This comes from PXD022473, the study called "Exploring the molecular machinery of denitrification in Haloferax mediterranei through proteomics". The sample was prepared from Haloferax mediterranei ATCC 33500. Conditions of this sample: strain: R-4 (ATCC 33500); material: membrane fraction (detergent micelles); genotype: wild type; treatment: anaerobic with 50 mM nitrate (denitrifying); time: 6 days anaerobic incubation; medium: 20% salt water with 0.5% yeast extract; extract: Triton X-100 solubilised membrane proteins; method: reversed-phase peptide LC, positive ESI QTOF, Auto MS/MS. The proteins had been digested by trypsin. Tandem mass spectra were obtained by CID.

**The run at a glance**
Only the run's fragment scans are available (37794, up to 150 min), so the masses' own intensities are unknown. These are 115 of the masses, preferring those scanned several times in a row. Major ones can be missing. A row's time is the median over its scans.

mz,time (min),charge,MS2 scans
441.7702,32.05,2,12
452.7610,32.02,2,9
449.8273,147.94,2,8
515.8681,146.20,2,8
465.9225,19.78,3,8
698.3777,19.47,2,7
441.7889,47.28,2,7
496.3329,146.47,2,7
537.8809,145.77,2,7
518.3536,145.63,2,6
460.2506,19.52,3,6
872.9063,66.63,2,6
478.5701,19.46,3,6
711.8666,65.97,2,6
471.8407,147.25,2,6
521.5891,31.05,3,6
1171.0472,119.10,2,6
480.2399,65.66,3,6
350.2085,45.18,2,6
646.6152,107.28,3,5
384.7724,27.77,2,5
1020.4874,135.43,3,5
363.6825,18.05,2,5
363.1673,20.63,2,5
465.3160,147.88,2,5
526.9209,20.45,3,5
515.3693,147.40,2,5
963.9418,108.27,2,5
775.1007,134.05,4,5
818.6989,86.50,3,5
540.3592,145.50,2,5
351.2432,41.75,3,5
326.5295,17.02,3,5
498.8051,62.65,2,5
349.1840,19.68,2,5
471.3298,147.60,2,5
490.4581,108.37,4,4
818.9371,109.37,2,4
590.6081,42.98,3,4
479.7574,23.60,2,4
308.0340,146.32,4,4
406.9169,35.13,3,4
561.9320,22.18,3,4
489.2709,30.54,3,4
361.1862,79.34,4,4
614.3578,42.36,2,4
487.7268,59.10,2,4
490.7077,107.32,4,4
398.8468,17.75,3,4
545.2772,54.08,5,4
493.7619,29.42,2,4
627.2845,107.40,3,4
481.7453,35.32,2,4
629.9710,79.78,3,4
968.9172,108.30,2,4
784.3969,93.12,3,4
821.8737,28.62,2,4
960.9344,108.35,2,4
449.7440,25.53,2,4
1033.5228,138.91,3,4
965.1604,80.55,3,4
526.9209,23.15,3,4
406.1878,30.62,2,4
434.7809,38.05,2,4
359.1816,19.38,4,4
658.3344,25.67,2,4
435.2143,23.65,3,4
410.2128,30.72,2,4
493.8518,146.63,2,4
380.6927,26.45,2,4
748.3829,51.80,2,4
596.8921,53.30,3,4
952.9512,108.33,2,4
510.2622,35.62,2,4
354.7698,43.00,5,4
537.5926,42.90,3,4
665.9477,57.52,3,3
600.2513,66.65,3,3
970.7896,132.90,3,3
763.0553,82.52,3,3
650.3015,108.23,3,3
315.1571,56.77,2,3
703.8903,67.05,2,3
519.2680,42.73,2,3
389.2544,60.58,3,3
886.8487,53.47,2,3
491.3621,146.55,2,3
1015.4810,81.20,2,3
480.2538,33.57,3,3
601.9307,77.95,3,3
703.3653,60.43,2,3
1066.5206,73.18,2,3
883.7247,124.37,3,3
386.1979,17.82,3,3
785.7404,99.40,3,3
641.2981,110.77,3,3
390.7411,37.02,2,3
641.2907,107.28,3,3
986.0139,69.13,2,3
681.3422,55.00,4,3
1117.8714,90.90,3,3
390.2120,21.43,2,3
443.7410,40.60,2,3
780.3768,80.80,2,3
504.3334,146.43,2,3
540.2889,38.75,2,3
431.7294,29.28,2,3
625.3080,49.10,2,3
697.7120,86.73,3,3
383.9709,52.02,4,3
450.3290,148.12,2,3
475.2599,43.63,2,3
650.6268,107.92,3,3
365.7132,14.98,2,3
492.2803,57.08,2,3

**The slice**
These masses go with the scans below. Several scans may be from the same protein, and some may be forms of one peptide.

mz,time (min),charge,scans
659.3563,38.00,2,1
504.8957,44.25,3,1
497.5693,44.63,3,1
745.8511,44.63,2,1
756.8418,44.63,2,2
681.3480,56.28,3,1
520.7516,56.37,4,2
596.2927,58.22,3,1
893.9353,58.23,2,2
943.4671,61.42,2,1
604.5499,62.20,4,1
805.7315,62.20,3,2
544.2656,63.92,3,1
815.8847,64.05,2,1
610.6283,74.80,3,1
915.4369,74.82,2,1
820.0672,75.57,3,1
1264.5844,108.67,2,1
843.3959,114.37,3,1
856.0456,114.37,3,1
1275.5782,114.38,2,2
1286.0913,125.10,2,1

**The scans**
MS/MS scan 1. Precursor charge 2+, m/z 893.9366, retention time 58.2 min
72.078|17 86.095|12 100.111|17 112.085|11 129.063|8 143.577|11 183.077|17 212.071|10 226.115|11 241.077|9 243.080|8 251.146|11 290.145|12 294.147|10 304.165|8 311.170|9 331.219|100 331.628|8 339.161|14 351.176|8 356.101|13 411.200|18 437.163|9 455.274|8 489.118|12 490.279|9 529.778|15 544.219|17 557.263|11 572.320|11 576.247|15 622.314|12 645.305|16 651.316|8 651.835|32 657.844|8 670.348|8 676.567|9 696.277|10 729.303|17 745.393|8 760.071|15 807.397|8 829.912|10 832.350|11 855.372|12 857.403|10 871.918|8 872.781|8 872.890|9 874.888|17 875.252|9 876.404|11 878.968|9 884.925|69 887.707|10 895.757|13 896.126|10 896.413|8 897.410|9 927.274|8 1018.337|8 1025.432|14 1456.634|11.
Peak identities: 331.22 y2, 884.93 precursor-H2O^2, 729.30 b6, 72.08 immonium V, 529.78 y9^2, 339.16 b3-H2O, 1025.43 b9-NH3, 86.10 immonium L/I, 112.09 immonium R-NH3, 1456.63 b13, 857.40 y7-NH3, 241.08 b2-NH3, 651.32 y11^2, 745.39 y6
Putative peptide: EQVENELAELEGDRR (confidence 90%)

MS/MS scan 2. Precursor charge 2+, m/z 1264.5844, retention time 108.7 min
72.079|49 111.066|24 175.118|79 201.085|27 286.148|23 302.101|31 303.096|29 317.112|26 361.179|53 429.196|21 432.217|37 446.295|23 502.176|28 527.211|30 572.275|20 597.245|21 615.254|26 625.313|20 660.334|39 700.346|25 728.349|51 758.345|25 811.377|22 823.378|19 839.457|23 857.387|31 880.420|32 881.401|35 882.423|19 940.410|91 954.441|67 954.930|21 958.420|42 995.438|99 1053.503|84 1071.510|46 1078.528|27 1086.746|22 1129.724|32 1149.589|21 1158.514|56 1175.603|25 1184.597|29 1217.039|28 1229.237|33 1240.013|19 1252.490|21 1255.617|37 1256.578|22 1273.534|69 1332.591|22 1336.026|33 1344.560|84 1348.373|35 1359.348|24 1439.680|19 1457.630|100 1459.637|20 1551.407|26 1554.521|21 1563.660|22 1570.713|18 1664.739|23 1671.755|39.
Peak identities: 1457.63 y13, 995.44 y9, 940.41 b9-H2O, 1344.56 y12, 1053.50 b10-H2O, 175.12 y1, 1273.53 y11, 1158.51 y10, 361.18 y3, 728.35 b7, 72.08 immonium V, 1071.51 b10, 958.42 b9, 1671.76 y15, 660.33 y6, 432.22 y4, 1255.62 b12, 880.42 y8, 857.39 b8, 1184.60 b11, 502.18 b5, 201.09 b2, 615.25 b6, 700.35 a7, 286.15 y2-H2O, 597.25 b6-H2O, 823.38 y7, 1570.71 y14
Putative peptide: AEDADLLETILADYDGYEVAGER (confidence 99%)

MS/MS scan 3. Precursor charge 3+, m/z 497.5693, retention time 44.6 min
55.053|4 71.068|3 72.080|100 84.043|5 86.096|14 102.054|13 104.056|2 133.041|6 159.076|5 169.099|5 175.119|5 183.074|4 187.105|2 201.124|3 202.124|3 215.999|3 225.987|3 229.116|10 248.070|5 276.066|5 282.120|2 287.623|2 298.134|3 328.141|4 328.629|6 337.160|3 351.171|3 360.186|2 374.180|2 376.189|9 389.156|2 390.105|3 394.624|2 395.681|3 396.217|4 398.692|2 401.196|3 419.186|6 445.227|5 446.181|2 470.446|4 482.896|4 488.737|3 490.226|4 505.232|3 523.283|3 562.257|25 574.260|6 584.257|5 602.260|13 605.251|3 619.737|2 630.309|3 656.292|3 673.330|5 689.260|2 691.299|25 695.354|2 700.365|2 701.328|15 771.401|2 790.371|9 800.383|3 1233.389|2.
Peak identities: 72.08 immonium V, 691.30 y6, 562.26 y5, 701.33 b7, 86.10 immonium L/I, 102.05 immonium E, 602.26 b6, 229.12 int(VE), 790.37 y7, 376.19 y3, 133.04 immonium C(cam), 84.04 immonium E-H2O, 175.12 y1, 673.33 a7, 584.26 b6-H2O, 276.07 b2, 248.07 a2, 445.23 y8^2, 800.38 b8, 395.68 y7^2, 201.12 int(VE-CO), 505.23 y4, 389.16 b3
Putative peptide: DC(cam)LGGVVVEGENSR (confidence 99%)
Looks chimeric with: RTEIEAALDADER, 3+, precursor 496.92. Ions: 419.19 y3, 490.23 y4, 605.25 y5, 700.37 b6, 771.40 b7

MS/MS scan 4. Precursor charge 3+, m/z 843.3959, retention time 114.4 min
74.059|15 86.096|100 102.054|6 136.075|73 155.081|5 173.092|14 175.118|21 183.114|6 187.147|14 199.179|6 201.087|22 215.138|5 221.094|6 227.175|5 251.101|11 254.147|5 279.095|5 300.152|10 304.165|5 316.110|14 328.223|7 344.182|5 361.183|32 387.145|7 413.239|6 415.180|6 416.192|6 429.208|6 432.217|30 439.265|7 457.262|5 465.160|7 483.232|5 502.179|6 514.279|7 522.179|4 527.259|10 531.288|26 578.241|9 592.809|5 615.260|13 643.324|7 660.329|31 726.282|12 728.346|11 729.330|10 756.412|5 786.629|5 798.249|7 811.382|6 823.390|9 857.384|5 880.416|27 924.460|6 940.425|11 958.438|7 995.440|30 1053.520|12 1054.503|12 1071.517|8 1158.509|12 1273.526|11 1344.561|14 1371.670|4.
The same neutral mass as scan 2, at another charge, but 6 min later. The peaks in common include scan 2's y4, y6, y7, y8, y9, y10, y11 and y12.
Peak identities: 86.10 immonium L/I, 136.08 immonium Y, 361.18 y3, 660.33 y6, 432.22 y4, 995.44 y9, 880.42 y8, 531.29 y5, 201.09 b2, 175.12 y1, 74.06 immonium T, 173.09 a2, 1344.56 y12, 316.11 b3, 615.26 b6, 1158.51 y10, 1053.52 b10-H2O, 940.43 b9-H2O, 728.35 b7, 1273.53 y11, 251.10 int(DY-CO), 300.15 int(ADL), 729.33 y13^2, 823.39 y7, 1071.52 b10, 387.15 b4, 465.16 int(ADYD), 328.22 int(TIL), 958.44 b9, 199.18 int(LL-CO), 102.05 immonium E, 502.18 b5, 413.24 int(ADLL), 415.18 int(DADL), 857.38 b8, 344.18 int(LET), 279.10 int(DY), 304.17 y2, 227.18 int(LL), 457.26 int(LLET), 215.14 int(TI)
Putative peptide: AEDADLLETILADYDGYEVAGER (confidence 99%)

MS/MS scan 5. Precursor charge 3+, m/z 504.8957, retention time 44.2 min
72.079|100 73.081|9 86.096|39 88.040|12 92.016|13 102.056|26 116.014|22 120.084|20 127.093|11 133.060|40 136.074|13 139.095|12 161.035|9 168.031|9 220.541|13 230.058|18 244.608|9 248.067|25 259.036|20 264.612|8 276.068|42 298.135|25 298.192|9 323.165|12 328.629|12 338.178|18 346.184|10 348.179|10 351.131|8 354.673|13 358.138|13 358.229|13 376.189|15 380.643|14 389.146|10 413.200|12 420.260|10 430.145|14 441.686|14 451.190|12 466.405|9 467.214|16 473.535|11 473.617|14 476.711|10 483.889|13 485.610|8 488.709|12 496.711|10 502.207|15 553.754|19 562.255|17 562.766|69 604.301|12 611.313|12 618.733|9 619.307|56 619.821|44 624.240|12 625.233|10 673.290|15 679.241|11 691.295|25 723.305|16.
Peak identities: no ion series assigned
Putative peptide: none found

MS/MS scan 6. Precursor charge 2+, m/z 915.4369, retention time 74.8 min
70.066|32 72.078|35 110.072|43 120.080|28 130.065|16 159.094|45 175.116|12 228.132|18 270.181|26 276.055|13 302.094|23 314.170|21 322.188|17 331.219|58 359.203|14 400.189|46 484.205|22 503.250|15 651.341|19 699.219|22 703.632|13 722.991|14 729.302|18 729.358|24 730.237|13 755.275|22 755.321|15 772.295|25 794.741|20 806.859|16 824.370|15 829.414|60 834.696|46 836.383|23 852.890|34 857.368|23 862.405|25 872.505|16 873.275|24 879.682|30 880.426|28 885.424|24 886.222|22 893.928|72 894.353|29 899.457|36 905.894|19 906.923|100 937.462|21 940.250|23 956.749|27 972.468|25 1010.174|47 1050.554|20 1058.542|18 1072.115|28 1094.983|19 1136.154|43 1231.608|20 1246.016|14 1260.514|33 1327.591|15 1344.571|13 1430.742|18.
Peak identities: no ion series assigned
Putative peptide: no peptide assigned

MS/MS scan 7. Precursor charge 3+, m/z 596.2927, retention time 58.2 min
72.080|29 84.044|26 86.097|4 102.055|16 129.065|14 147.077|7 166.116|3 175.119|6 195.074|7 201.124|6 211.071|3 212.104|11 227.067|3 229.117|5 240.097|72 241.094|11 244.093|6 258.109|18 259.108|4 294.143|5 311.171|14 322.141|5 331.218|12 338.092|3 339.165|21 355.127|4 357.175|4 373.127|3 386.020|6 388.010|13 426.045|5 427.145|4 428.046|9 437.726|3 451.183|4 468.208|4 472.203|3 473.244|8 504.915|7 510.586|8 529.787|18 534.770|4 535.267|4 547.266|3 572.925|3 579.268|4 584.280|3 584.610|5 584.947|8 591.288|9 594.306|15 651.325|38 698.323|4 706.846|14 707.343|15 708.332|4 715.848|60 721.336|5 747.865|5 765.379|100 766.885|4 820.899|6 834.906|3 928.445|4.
The same neutral mass as scan 1, in a different charge state and at about the same time. Shared peaks include that scan's y2, y9^2 and y11^2.
Peak identities: 765.38 y13^2, 240.10 b2-H2O, 715.85 y12^2, 651.33 y11^2, 72.08 immonium V, 84.04 immonium E-H2O, 339.17 b3-H2O, 529.79 y9^2, 258.11 b2, 102.06 a1, 594.31 y10^2, 707.34 y12-NH3^2, 706.85 y12-H2O^2, 331.22 y2, 473.24 y8^2, 201.12 int(VE-CO), 820.90 y14-NH3^2, 244.09 int(EN), 175.12 y1, 229.12 int(VE), 928.45 y8-NH3, 86.10 immonium L/I, 357.18 b3, 468.21 b4-H2O, 166.12 y2^2, 437.73 y7^2, 472.20 int(VENE)
Putative peptide: EQVENELAELEGDRR (confidence 99%)

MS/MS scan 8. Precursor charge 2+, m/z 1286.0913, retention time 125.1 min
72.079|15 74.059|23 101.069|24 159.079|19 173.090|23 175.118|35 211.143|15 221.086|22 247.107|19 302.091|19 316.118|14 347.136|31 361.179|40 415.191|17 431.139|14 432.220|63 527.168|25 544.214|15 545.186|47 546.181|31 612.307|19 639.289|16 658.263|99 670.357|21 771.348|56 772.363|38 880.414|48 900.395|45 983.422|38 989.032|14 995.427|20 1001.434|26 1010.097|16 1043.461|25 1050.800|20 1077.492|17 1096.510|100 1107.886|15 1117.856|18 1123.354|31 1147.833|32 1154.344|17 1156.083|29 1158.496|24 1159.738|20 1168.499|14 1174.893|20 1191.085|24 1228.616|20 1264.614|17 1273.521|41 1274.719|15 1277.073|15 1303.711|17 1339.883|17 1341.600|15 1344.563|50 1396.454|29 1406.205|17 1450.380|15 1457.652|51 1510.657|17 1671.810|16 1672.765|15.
Compared with scan 4, the neutral mass is about 43.00 Da heavier. Recurring here: scan 4's y1, y3, y4, y8, y9, y10, y11 and y12. Shifted by that mass: scan 4's b5 to 545.19, b6 to 658.26, b7 to 771.35, b8 to 900.40, b9 to 1001.43.
Peak identities: 1096.51 b10-H2O, 658.26 b6, 432.22 y4, 771.35 b7, 1457.65 y13, 1344.56 y12, 880.41 y8, 545.19 b5, 900.40 b8, 1273.52 y11, 361.18 y3, 983.42 b9-H2O, 175.12 y1, 1001.43 b9, 527.17 b5-H2O, 1158.50 y10, 74.06 immonium T, 995.43 y9, 415.19 y4-NH3, 1671.81 y15, 72.08 immonium V, 1277.07 precursor-H2O^2, 431.14 int(EDAD)
Putative peptide: (carb)-AEDADLLETILADYDGYEVAGER (confidence 85%); anything else (confidence 15%)

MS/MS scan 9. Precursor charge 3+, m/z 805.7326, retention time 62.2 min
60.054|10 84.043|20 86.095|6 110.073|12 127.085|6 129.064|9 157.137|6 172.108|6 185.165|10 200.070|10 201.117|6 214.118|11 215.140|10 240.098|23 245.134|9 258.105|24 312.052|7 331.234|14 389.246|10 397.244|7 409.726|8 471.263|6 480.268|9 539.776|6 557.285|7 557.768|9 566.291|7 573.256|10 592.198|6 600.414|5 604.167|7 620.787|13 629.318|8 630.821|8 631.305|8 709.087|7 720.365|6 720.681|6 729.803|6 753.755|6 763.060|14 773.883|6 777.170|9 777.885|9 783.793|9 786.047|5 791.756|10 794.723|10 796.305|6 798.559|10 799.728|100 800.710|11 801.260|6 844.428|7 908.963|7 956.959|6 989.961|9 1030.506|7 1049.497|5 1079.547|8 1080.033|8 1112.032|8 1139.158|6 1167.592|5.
Peak identities: 799.73 precursor-H2O^3, 258.11 b2, 240.10 b2-H2O, 84.04 immonium E-H2O, 389.25 y3, 480.27 y7^2, 629.32 y5-H2O, 630.82 y10^2, 1112.03 b19-H2O^2, 566.29 y9^2, 557.29 y9-H2O^2, 471.26 y7-H2O^2, 956.96 y16-NH3^2, 86.10 immonium L/I
Putative peptide: EQVENELAELEGDRREELTR (confidence 90%)

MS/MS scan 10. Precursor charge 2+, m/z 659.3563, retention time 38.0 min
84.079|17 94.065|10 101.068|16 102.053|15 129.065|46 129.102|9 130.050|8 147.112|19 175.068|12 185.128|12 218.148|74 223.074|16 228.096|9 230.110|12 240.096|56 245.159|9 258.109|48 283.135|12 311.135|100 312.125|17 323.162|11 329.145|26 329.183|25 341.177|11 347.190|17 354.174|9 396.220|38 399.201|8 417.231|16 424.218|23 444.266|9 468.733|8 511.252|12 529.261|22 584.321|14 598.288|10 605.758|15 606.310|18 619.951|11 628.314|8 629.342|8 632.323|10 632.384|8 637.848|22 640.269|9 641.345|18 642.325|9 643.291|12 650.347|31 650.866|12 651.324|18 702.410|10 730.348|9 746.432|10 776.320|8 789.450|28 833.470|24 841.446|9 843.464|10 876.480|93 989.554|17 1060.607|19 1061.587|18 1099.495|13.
Peak identities: 311.14 b3-H2O, 876.48 y8, 218.15 y2, 240.10 b2-H2O, 258.11 b2, 650.35 precursor-H2O^2, 789.45 y7, 329.15 b3, 329.18 y3-H2O, 424.22 b4-H2O, 529.26 b5, 147.11 y1, 1060.61 y10, 312.13 b3-NH3, 347.19 y3, 989.55 y9, 102.05 a1, 230.11 a2, 185.13 int(AL), 511.25 b5-H2O, 702.41 y6, 598.29 b6-H2O, 129.10 y1-H2O
Putative peptide: EQALSSAK(carb)LEAK (confidence 90%)

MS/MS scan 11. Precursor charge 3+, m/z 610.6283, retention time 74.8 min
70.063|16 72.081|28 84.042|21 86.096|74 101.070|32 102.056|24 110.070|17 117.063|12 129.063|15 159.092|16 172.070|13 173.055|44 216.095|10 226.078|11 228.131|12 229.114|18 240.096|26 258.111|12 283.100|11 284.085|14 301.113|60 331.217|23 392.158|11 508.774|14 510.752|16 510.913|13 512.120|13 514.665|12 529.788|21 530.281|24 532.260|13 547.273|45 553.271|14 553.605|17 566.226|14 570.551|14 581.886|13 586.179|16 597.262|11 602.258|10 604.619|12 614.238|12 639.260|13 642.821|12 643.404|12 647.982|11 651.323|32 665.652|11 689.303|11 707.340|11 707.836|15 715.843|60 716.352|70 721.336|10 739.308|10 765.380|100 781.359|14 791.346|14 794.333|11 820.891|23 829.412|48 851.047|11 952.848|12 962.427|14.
Peak identities: 765.38 y13^2, 86.10 immonium L/I, 715.84 y12^2, 301.11 b2, 829.41 y14^2, 173.06 b1, 651.32 y11^2, 101.07 immonium Q, 72.08 immonium V, 102.06 immonium E, 820.89 y14-NH3^2, 331.22 y2, 529.79 y9^2, 553.61 y14^3 isotope, 707.84 y12-NH3^2 isotope, 553.27 y14^3, 284.09 b2-NH3, 228.13 int(QV), 604.62 precursor-H2O^3, 283.10 b2-H2O, 707.34 y12-NH3^2
Putative peptide: (carb)-EQVENELAELEGDRR (confidence 40%); anything else (confidence 60%)

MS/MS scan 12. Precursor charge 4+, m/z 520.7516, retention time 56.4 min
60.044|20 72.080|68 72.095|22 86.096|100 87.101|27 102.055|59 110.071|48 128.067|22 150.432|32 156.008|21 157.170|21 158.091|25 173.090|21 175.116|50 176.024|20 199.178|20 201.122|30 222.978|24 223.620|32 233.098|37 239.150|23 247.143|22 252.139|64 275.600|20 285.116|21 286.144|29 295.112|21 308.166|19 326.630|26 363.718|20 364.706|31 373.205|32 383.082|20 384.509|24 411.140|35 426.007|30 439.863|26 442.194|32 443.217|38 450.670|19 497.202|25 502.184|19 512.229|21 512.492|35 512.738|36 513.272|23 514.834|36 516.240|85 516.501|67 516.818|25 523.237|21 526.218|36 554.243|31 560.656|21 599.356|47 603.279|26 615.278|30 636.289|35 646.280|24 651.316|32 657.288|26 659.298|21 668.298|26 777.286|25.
Peak identities: no ion series assigned
Putative peptide: no reliable match

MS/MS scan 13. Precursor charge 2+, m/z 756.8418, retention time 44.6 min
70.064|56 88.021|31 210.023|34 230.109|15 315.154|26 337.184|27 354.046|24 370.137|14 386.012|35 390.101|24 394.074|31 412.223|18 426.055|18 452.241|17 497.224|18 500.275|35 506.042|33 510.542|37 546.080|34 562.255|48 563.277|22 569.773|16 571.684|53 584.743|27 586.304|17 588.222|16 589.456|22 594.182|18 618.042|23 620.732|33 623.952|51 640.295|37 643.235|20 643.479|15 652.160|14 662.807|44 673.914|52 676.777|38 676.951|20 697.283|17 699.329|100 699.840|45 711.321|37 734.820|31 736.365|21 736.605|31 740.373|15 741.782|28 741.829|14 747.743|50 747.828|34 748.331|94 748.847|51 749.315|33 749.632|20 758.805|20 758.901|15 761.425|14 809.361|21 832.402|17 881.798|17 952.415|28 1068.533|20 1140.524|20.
Peak identities: 748.33 precursor-NH3^2, 562.26 y5, 747.83 precursor-H2O^2
Putative peptide: DC(cam)LGGVVVEGENSR, carrying a sodium ion in place of a proton (+21.982 Da) at an undetermined site (confidence 40%); anything else (confidence 60%)

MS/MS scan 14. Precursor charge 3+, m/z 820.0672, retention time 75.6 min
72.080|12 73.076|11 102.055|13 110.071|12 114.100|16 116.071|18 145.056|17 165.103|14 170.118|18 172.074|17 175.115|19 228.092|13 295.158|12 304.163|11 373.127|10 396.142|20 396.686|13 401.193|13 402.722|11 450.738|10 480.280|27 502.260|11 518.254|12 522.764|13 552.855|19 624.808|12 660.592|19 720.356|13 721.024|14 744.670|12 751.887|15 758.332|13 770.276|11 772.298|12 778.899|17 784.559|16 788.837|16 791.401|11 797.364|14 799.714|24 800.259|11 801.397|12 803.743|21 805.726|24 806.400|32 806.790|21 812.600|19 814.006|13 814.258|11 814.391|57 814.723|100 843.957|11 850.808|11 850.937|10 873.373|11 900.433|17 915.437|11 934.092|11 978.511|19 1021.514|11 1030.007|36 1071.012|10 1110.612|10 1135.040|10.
Peak identities: no ion series assigned
Putative peptide: unknown

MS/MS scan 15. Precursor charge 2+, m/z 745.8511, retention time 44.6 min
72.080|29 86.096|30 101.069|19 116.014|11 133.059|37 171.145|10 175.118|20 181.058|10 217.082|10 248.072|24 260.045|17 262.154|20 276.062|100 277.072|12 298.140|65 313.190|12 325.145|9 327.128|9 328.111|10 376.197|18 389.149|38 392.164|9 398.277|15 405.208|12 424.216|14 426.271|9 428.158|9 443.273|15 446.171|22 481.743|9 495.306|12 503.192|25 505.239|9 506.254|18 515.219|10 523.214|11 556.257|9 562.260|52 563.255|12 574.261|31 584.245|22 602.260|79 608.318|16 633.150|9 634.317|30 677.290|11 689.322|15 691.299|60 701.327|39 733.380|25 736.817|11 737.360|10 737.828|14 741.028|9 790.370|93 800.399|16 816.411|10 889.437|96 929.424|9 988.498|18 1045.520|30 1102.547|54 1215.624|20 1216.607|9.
Same neutral mass as scan 3, at another charge and at about the same time. The peaks in common include scan 3's b7, b8, y1, y3, y4, y5, y6 and y7.
Peak identities: 276.06 b2, 889.44 y8, 790.37 y7, 602.26 b6, 691.30 y6, 1102.55 y11, 562.26 y5, 701.33 b7, 389.15 b3, 574.26 a6, 86.10 immonium L/I, 1045.52 y10, 72.08 immonium V, 503.19 b5, 248.07 a2, 446.17 b4, 584.25 b6-H2O, 175.12 y1, 1215.62 y12, 262.15 y2, 988.50 y9, 376.20 y3, 608.32 y12^2, 800.40 b8, 505.24 y4, 929.42 b9, 428.16 b4-H2O
Putative peptide: DC(cam)LGGVVVEGENSR (confidence 99%)

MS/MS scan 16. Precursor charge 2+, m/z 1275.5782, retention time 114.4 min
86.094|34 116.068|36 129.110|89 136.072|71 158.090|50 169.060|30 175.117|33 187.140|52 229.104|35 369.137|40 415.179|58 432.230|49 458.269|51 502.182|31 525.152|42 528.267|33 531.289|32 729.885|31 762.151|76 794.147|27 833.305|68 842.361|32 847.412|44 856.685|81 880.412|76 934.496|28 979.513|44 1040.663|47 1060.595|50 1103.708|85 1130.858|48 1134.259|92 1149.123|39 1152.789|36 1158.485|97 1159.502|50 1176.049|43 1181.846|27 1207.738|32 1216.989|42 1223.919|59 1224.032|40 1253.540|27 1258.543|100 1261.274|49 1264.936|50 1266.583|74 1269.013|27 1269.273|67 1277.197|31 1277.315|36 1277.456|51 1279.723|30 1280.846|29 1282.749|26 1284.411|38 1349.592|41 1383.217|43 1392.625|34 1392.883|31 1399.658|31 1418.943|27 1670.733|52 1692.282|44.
Peak identities: no ion series assigned
Putative peptide: no peptide assigned

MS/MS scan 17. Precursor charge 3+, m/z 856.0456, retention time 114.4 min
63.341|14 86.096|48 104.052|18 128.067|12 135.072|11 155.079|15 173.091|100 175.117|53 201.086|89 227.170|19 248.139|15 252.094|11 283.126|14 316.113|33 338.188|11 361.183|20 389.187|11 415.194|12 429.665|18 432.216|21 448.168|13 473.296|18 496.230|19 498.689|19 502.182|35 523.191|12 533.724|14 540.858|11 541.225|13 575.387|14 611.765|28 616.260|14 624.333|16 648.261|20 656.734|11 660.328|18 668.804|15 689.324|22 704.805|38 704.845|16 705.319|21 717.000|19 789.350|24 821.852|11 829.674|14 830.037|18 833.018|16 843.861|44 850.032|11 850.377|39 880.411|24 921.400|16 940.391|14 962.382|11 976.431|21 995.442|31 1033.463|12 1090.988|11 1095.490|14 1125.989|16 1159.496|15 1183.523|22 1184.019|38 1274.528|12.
Peak identities: 173.09 a2, 201.09 b2, 175.12 y1, 86.10 immonium L/I, 850.38 precursor-NH3^3, 1184.02 y21^2 isotope, 502.18 b5, 316.11 b3, 995.44 y9, 789.35 y21^3, 880.41 y8, 1183.52 y21^2, 976.43 y17^2, 432.22 y4, 361.18 y3, 660.33 y6, 1125.99 y20^2, 415.19 y4-NH3, 850.03 precursor-H2O^3
Putative peptide: AEDADLLETILADYDGYEVAGER and a calcium ion in place of two protons (+37.947 Da), position not fixed by the fragments (confidence 40%); anything else (confidence 60%)

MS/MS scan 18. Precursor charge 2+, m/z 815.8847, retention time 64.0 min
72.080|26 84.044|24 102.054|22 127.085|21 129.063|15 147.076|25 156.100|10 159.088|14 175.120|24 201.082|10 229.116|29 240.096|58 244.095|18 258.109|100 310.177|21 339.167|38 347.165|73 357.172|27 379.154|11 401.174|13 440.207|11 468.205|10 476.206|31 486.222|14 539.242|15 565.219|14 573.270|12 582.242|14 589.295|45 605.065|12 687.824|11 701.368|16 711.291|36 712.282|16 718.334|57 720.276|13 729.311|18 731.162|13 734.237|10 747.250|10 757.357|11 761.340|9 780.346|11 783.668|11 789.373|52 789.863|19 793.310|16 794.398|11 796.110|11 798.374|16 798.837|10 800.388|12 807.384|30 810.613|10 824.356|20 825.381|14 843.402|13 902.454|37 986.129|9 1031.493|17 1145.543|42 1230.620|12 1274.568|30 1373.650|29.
Relative to scan 7, this peptide measures about 156.10 Da lighter. Recurring here: scan 7's b2, b3 and y1. Shifted by that mass, divided by the ion's charge: that scan's y11^2 to 573.27 (y10^2 here).
Peak identities: 258.11 b2, 347.17 y3, 240.10 b2-H2O, 718.33 y6, 789.37 y7, 589.30 y5, 1145.54 y10, 339.17 b3-H2O, 902.45 y8, 711.29 b6-H2O, 476.21 y4, 807.38 precursor-NH3^2, 1274.57 y11, 229.12 int(VE), 1373.65 y12, 357.17 b3, 72.08 immonium V, 84.04 immonium E-H2O, 175.12 y1, 102.05 a1, 729.31 b6, 1031.49 y9, 712.28 b6-NH3, 582.24 b5-H2O, 486.22 b4, 573.27 y10^2, 468.21 b4-H2O
Putative peptide: EQVENELAELEGDR (confidence 99%)

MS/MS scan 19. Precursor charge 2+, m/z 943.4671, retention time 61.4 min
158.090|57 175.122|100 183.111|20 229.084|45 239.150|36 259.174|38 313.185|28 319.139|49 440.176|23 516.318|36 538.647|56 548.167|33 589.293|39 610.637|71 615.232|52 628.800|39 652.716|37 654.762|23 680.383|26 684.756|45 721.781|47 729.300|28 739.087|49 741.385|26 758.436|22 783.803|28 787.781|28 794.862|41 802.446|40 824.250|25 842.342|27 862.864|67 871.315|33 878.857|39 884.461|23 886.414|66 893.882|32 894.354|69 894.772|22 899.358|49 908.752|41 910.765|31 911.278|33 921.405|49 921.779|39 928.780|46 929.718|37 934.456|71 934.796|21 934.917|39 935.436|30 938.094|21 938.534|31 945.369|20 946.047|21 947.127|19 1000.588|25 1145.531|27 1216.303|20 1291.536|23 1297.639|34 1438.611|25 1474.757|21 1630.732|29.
Against scan 18, this peptide measures about 255.16 Da heavier. Recurring here: that scan's y1, y5 and y10. Shifted by that mass: scan 18's b4 to 741.39 (b6 here).
Peak identities: 175.12 y1, 934.46 precursor-H2O^2, 158.09 y1-NH3, 628.80 y11-H2O^2, 589.29 y5, 239.15 b2-NH3, 1297.64 b11, 1630.73 y14, 1145.53 y10, 741.39 b6, 884.46 y8-H2O
Putative peptide: VREQVENELAELEGDR (confidence 90%)

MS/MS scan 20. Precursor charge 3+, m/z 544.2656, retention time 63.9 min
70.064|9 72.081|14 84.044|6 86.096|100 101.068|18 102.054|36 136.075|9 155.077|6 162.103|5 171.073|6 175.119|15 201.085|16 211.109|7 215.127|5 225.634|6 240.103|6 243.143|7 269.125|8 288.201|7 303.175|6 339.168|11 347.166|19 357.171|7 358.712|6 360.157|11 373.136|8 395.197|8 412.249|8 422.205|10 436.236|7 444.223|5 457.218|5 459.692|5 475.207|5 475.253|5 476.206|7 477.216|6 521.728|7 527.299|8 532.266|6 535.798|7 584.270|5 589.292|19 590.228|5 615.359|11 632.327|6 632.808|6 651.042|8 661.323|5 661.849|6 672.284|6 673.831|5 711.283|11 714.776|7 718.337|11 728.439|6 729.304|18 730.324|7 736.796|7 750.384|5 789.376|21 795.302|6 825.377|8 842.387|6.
The same neutral mass as scan 18, in a different charge state and at about the same time. The peaks in common include scan 18's b3, b6, y1, y3, y4, y5, y6 and y7.
Peak identities: 86.10 immonium L/I, 102.05 a1, 789.38 y7, 347.17 y3, 589.29 y5, 729.30 b6, 201.09 int(AE), 175.12 y1, 72.08 immonium V, 711.28 b6-H2O, 339.17 b3-H2O, 718.34 y6, 373.14 int(ENE), 357.17 b3, 476.21 y4, 84.04 immonium E-H2O, 842.39 b7
Putative peptide: EQVENELAELEGDR (confidence 90%)

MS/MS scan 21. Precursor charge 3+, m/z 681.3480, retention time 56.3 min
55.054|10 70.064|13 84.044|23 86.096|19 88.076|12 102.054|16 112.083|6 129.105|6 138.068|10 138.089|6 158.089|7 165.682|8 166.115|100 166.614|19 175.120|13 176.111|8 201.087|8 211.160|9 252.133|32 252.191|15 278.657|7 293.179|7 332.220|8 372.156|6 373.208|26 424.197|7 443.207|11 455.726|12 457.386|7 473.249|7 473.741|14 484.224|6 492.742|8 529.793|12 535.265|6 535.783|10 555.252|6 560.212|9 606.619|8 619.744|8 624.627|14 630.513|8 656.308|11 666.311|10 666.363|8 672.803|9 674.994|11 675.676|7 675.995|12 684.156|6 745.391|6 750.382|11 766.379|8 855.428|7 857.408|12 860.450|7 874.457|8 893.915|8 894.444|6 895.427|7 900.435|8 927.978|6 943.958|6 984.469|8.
Relative to scan 7, this peptide measures about 255.17 Da heavier. Recurring here: scan 7's y1, y2^2, y8^2 and y9^2.
Peak identities: 166.12 y2^2, 252.13 y4^2, 373.21 y6^2, 84.04 immonium E-H2O, 86.10 immonium L/I, 175.12 y1, 857.41 y7-NH3, 529.79 y9^2, 893.92 y15^2, 492.74 b8^2, 984.47 b8, 473.25 y8^2, 675.68 precursor-NH3^3, 855.43 b7, 158.09 y1-NH3, 745.39 y6, 484.22 b8-NH3^2
Putative peptide: VREQVENELAELEGDRR (confidence 99%)

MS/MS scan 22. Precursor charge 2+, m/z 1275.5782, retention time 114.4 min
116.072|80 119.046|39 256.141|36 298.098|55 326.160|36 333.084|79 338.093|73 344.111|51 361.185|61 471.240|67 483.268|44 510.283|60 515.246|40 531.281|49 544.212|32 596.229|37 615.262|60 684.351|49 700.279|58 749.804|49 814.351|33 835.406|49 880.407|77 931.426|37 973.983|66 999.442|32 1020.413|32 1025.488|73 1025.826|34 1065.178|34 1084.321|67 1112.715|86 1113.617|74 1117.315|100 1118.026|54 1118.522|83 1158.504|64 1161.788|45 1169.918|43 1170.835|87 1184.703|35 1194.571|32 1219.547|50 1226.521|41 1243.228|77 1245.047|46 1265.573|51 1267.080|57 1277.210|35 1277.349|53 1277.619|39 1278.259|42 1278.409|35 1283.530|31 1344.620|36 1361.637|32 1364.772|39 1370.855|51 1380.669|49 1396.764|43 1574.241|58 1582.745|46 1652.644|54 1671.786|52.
Peak identities: 880.41 y8, 338.09 b3, 1158.50 y10, 361.19 y3, 1267.08 precursor-NH3^2, 1671.79 y15, 531.28 y5, 1277.62 b12
Putative peptide: AEDADLLETILADYDGYEVAGER plus a sodium ion in place of a proton (+21.982 Da), site not determined (confidence 40%); anything else (confidence 60%)

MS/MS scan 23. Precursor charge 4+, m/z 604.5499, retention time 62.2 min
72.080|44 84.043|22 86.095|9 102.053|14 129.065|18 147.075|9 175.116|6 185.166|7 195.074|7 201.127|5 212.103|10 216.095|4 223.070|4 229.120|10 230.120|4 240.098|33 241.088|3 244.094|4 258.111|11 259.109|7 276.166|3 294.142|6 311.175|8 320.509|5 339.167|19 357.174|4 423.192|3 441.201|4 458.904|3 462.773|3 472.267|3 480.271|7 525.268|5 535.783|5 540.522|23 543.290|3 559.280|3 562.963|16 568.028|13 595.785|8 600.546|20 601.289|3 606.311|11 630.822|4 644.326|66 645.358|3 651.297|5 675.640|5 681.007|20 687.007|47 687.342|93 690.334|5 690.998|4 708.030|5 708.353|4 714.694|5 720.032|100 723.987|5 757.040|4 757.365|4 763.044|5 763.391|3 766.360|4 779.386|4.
The same neutral mass as scan 9, in a different charge state and at about the same time. Recurring here: that scan's b2, y7^2 and y10^2.
Peak identities: 720.03 y18^3, 687.34 y17^3 isotope, 687.01 y17^3, 72.08 immonium V, 240.10 b2-H2O, 84.04 immonium E-H2O, 339.17 b3-H2O, 562.96 y14^3, 102.05 a1, 258.11 b2, 86.10 immonium L/I, 480.27 y7^2, 175.12 y1, 525.27 y13^3, 357.17 b3, 630.82 y10^2, 276.17 y2
Putative peptide: EQVENELAELEGDRREELTR (confidence 90%)

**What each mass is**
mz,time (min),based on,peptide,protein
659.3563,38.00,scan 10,EQALSSAK(carb)LEAK,atpE
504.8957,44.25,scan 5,unknown,-
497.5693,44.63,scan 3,DC(cam)LGGVVVEGENSR,atpE
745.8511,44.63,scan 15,DC(cam)LGGVVVEGENSR,atpE
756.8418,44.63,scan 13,"DC(cam)LGGVVVEGENSR and a sodium ion in place of a proton (+21.982 Da), position not fixed by the fragments (only a guess)","atpE, if the peptide is right"
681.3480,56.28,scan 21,VREQVENELAELEGDRR,atpE
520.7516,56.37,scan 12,unknown,-
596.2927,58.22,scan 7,EQVENELAELEGDRR,atpE
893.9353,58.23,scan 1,EQVENELAELEGDRR,atpE
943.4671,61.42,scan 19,VREQVENELAELEGDR,atpE
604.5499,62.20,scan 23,EQVENELAELEGDRREELTR,atpE
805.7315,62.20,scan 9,EQVENELAELEGDRREELTR,atpE
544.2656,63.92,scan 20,EQVENELAELEGDR,atpE
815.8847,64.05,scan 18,EQVENELAELEGDR,atpE
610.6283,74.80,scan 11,(carb)-EQVENELAELEGDRR (only a guess),"atpE, if the peptide is right"
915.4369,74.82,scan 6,unknown,-
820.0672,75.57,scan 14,unknown,-
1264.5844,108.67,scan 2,AEDADLLETILADYDGYEVAGER,atpE
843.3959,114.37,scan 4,AEDADLLETILADYDGYEVAGER,atpE
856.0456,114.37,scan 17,AEDADLLETILADYDGYEVAGER with a calcium ion in place of two protons (+37.947 Da); the site is not settled (only a guess),"atpE, if the peptide is right"
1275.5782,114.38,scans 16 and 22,"AEDADLLETILADYDGYEVAGER, carrying a sodium ion in place of a proton (+21.982 Da) at an undetermined site (only a guess)","atpE, if the peptide is right"
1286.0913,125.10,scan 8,(carb)-AEDADLLETILADYDGYEVAGER,atpE

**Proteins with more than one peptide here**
- Scans 1, 2, 3, 4, 7, 8, 9, 10, 15, 18, 19, 20, 21 and 23: 8 peptides of A-type ATP synthase subunit E (atpE, I3R1C8). These scans cover residues 60-71, 85-106 and 128-164 of its 194 residues. Scans 11, 13, 17 and 22 may belong here too.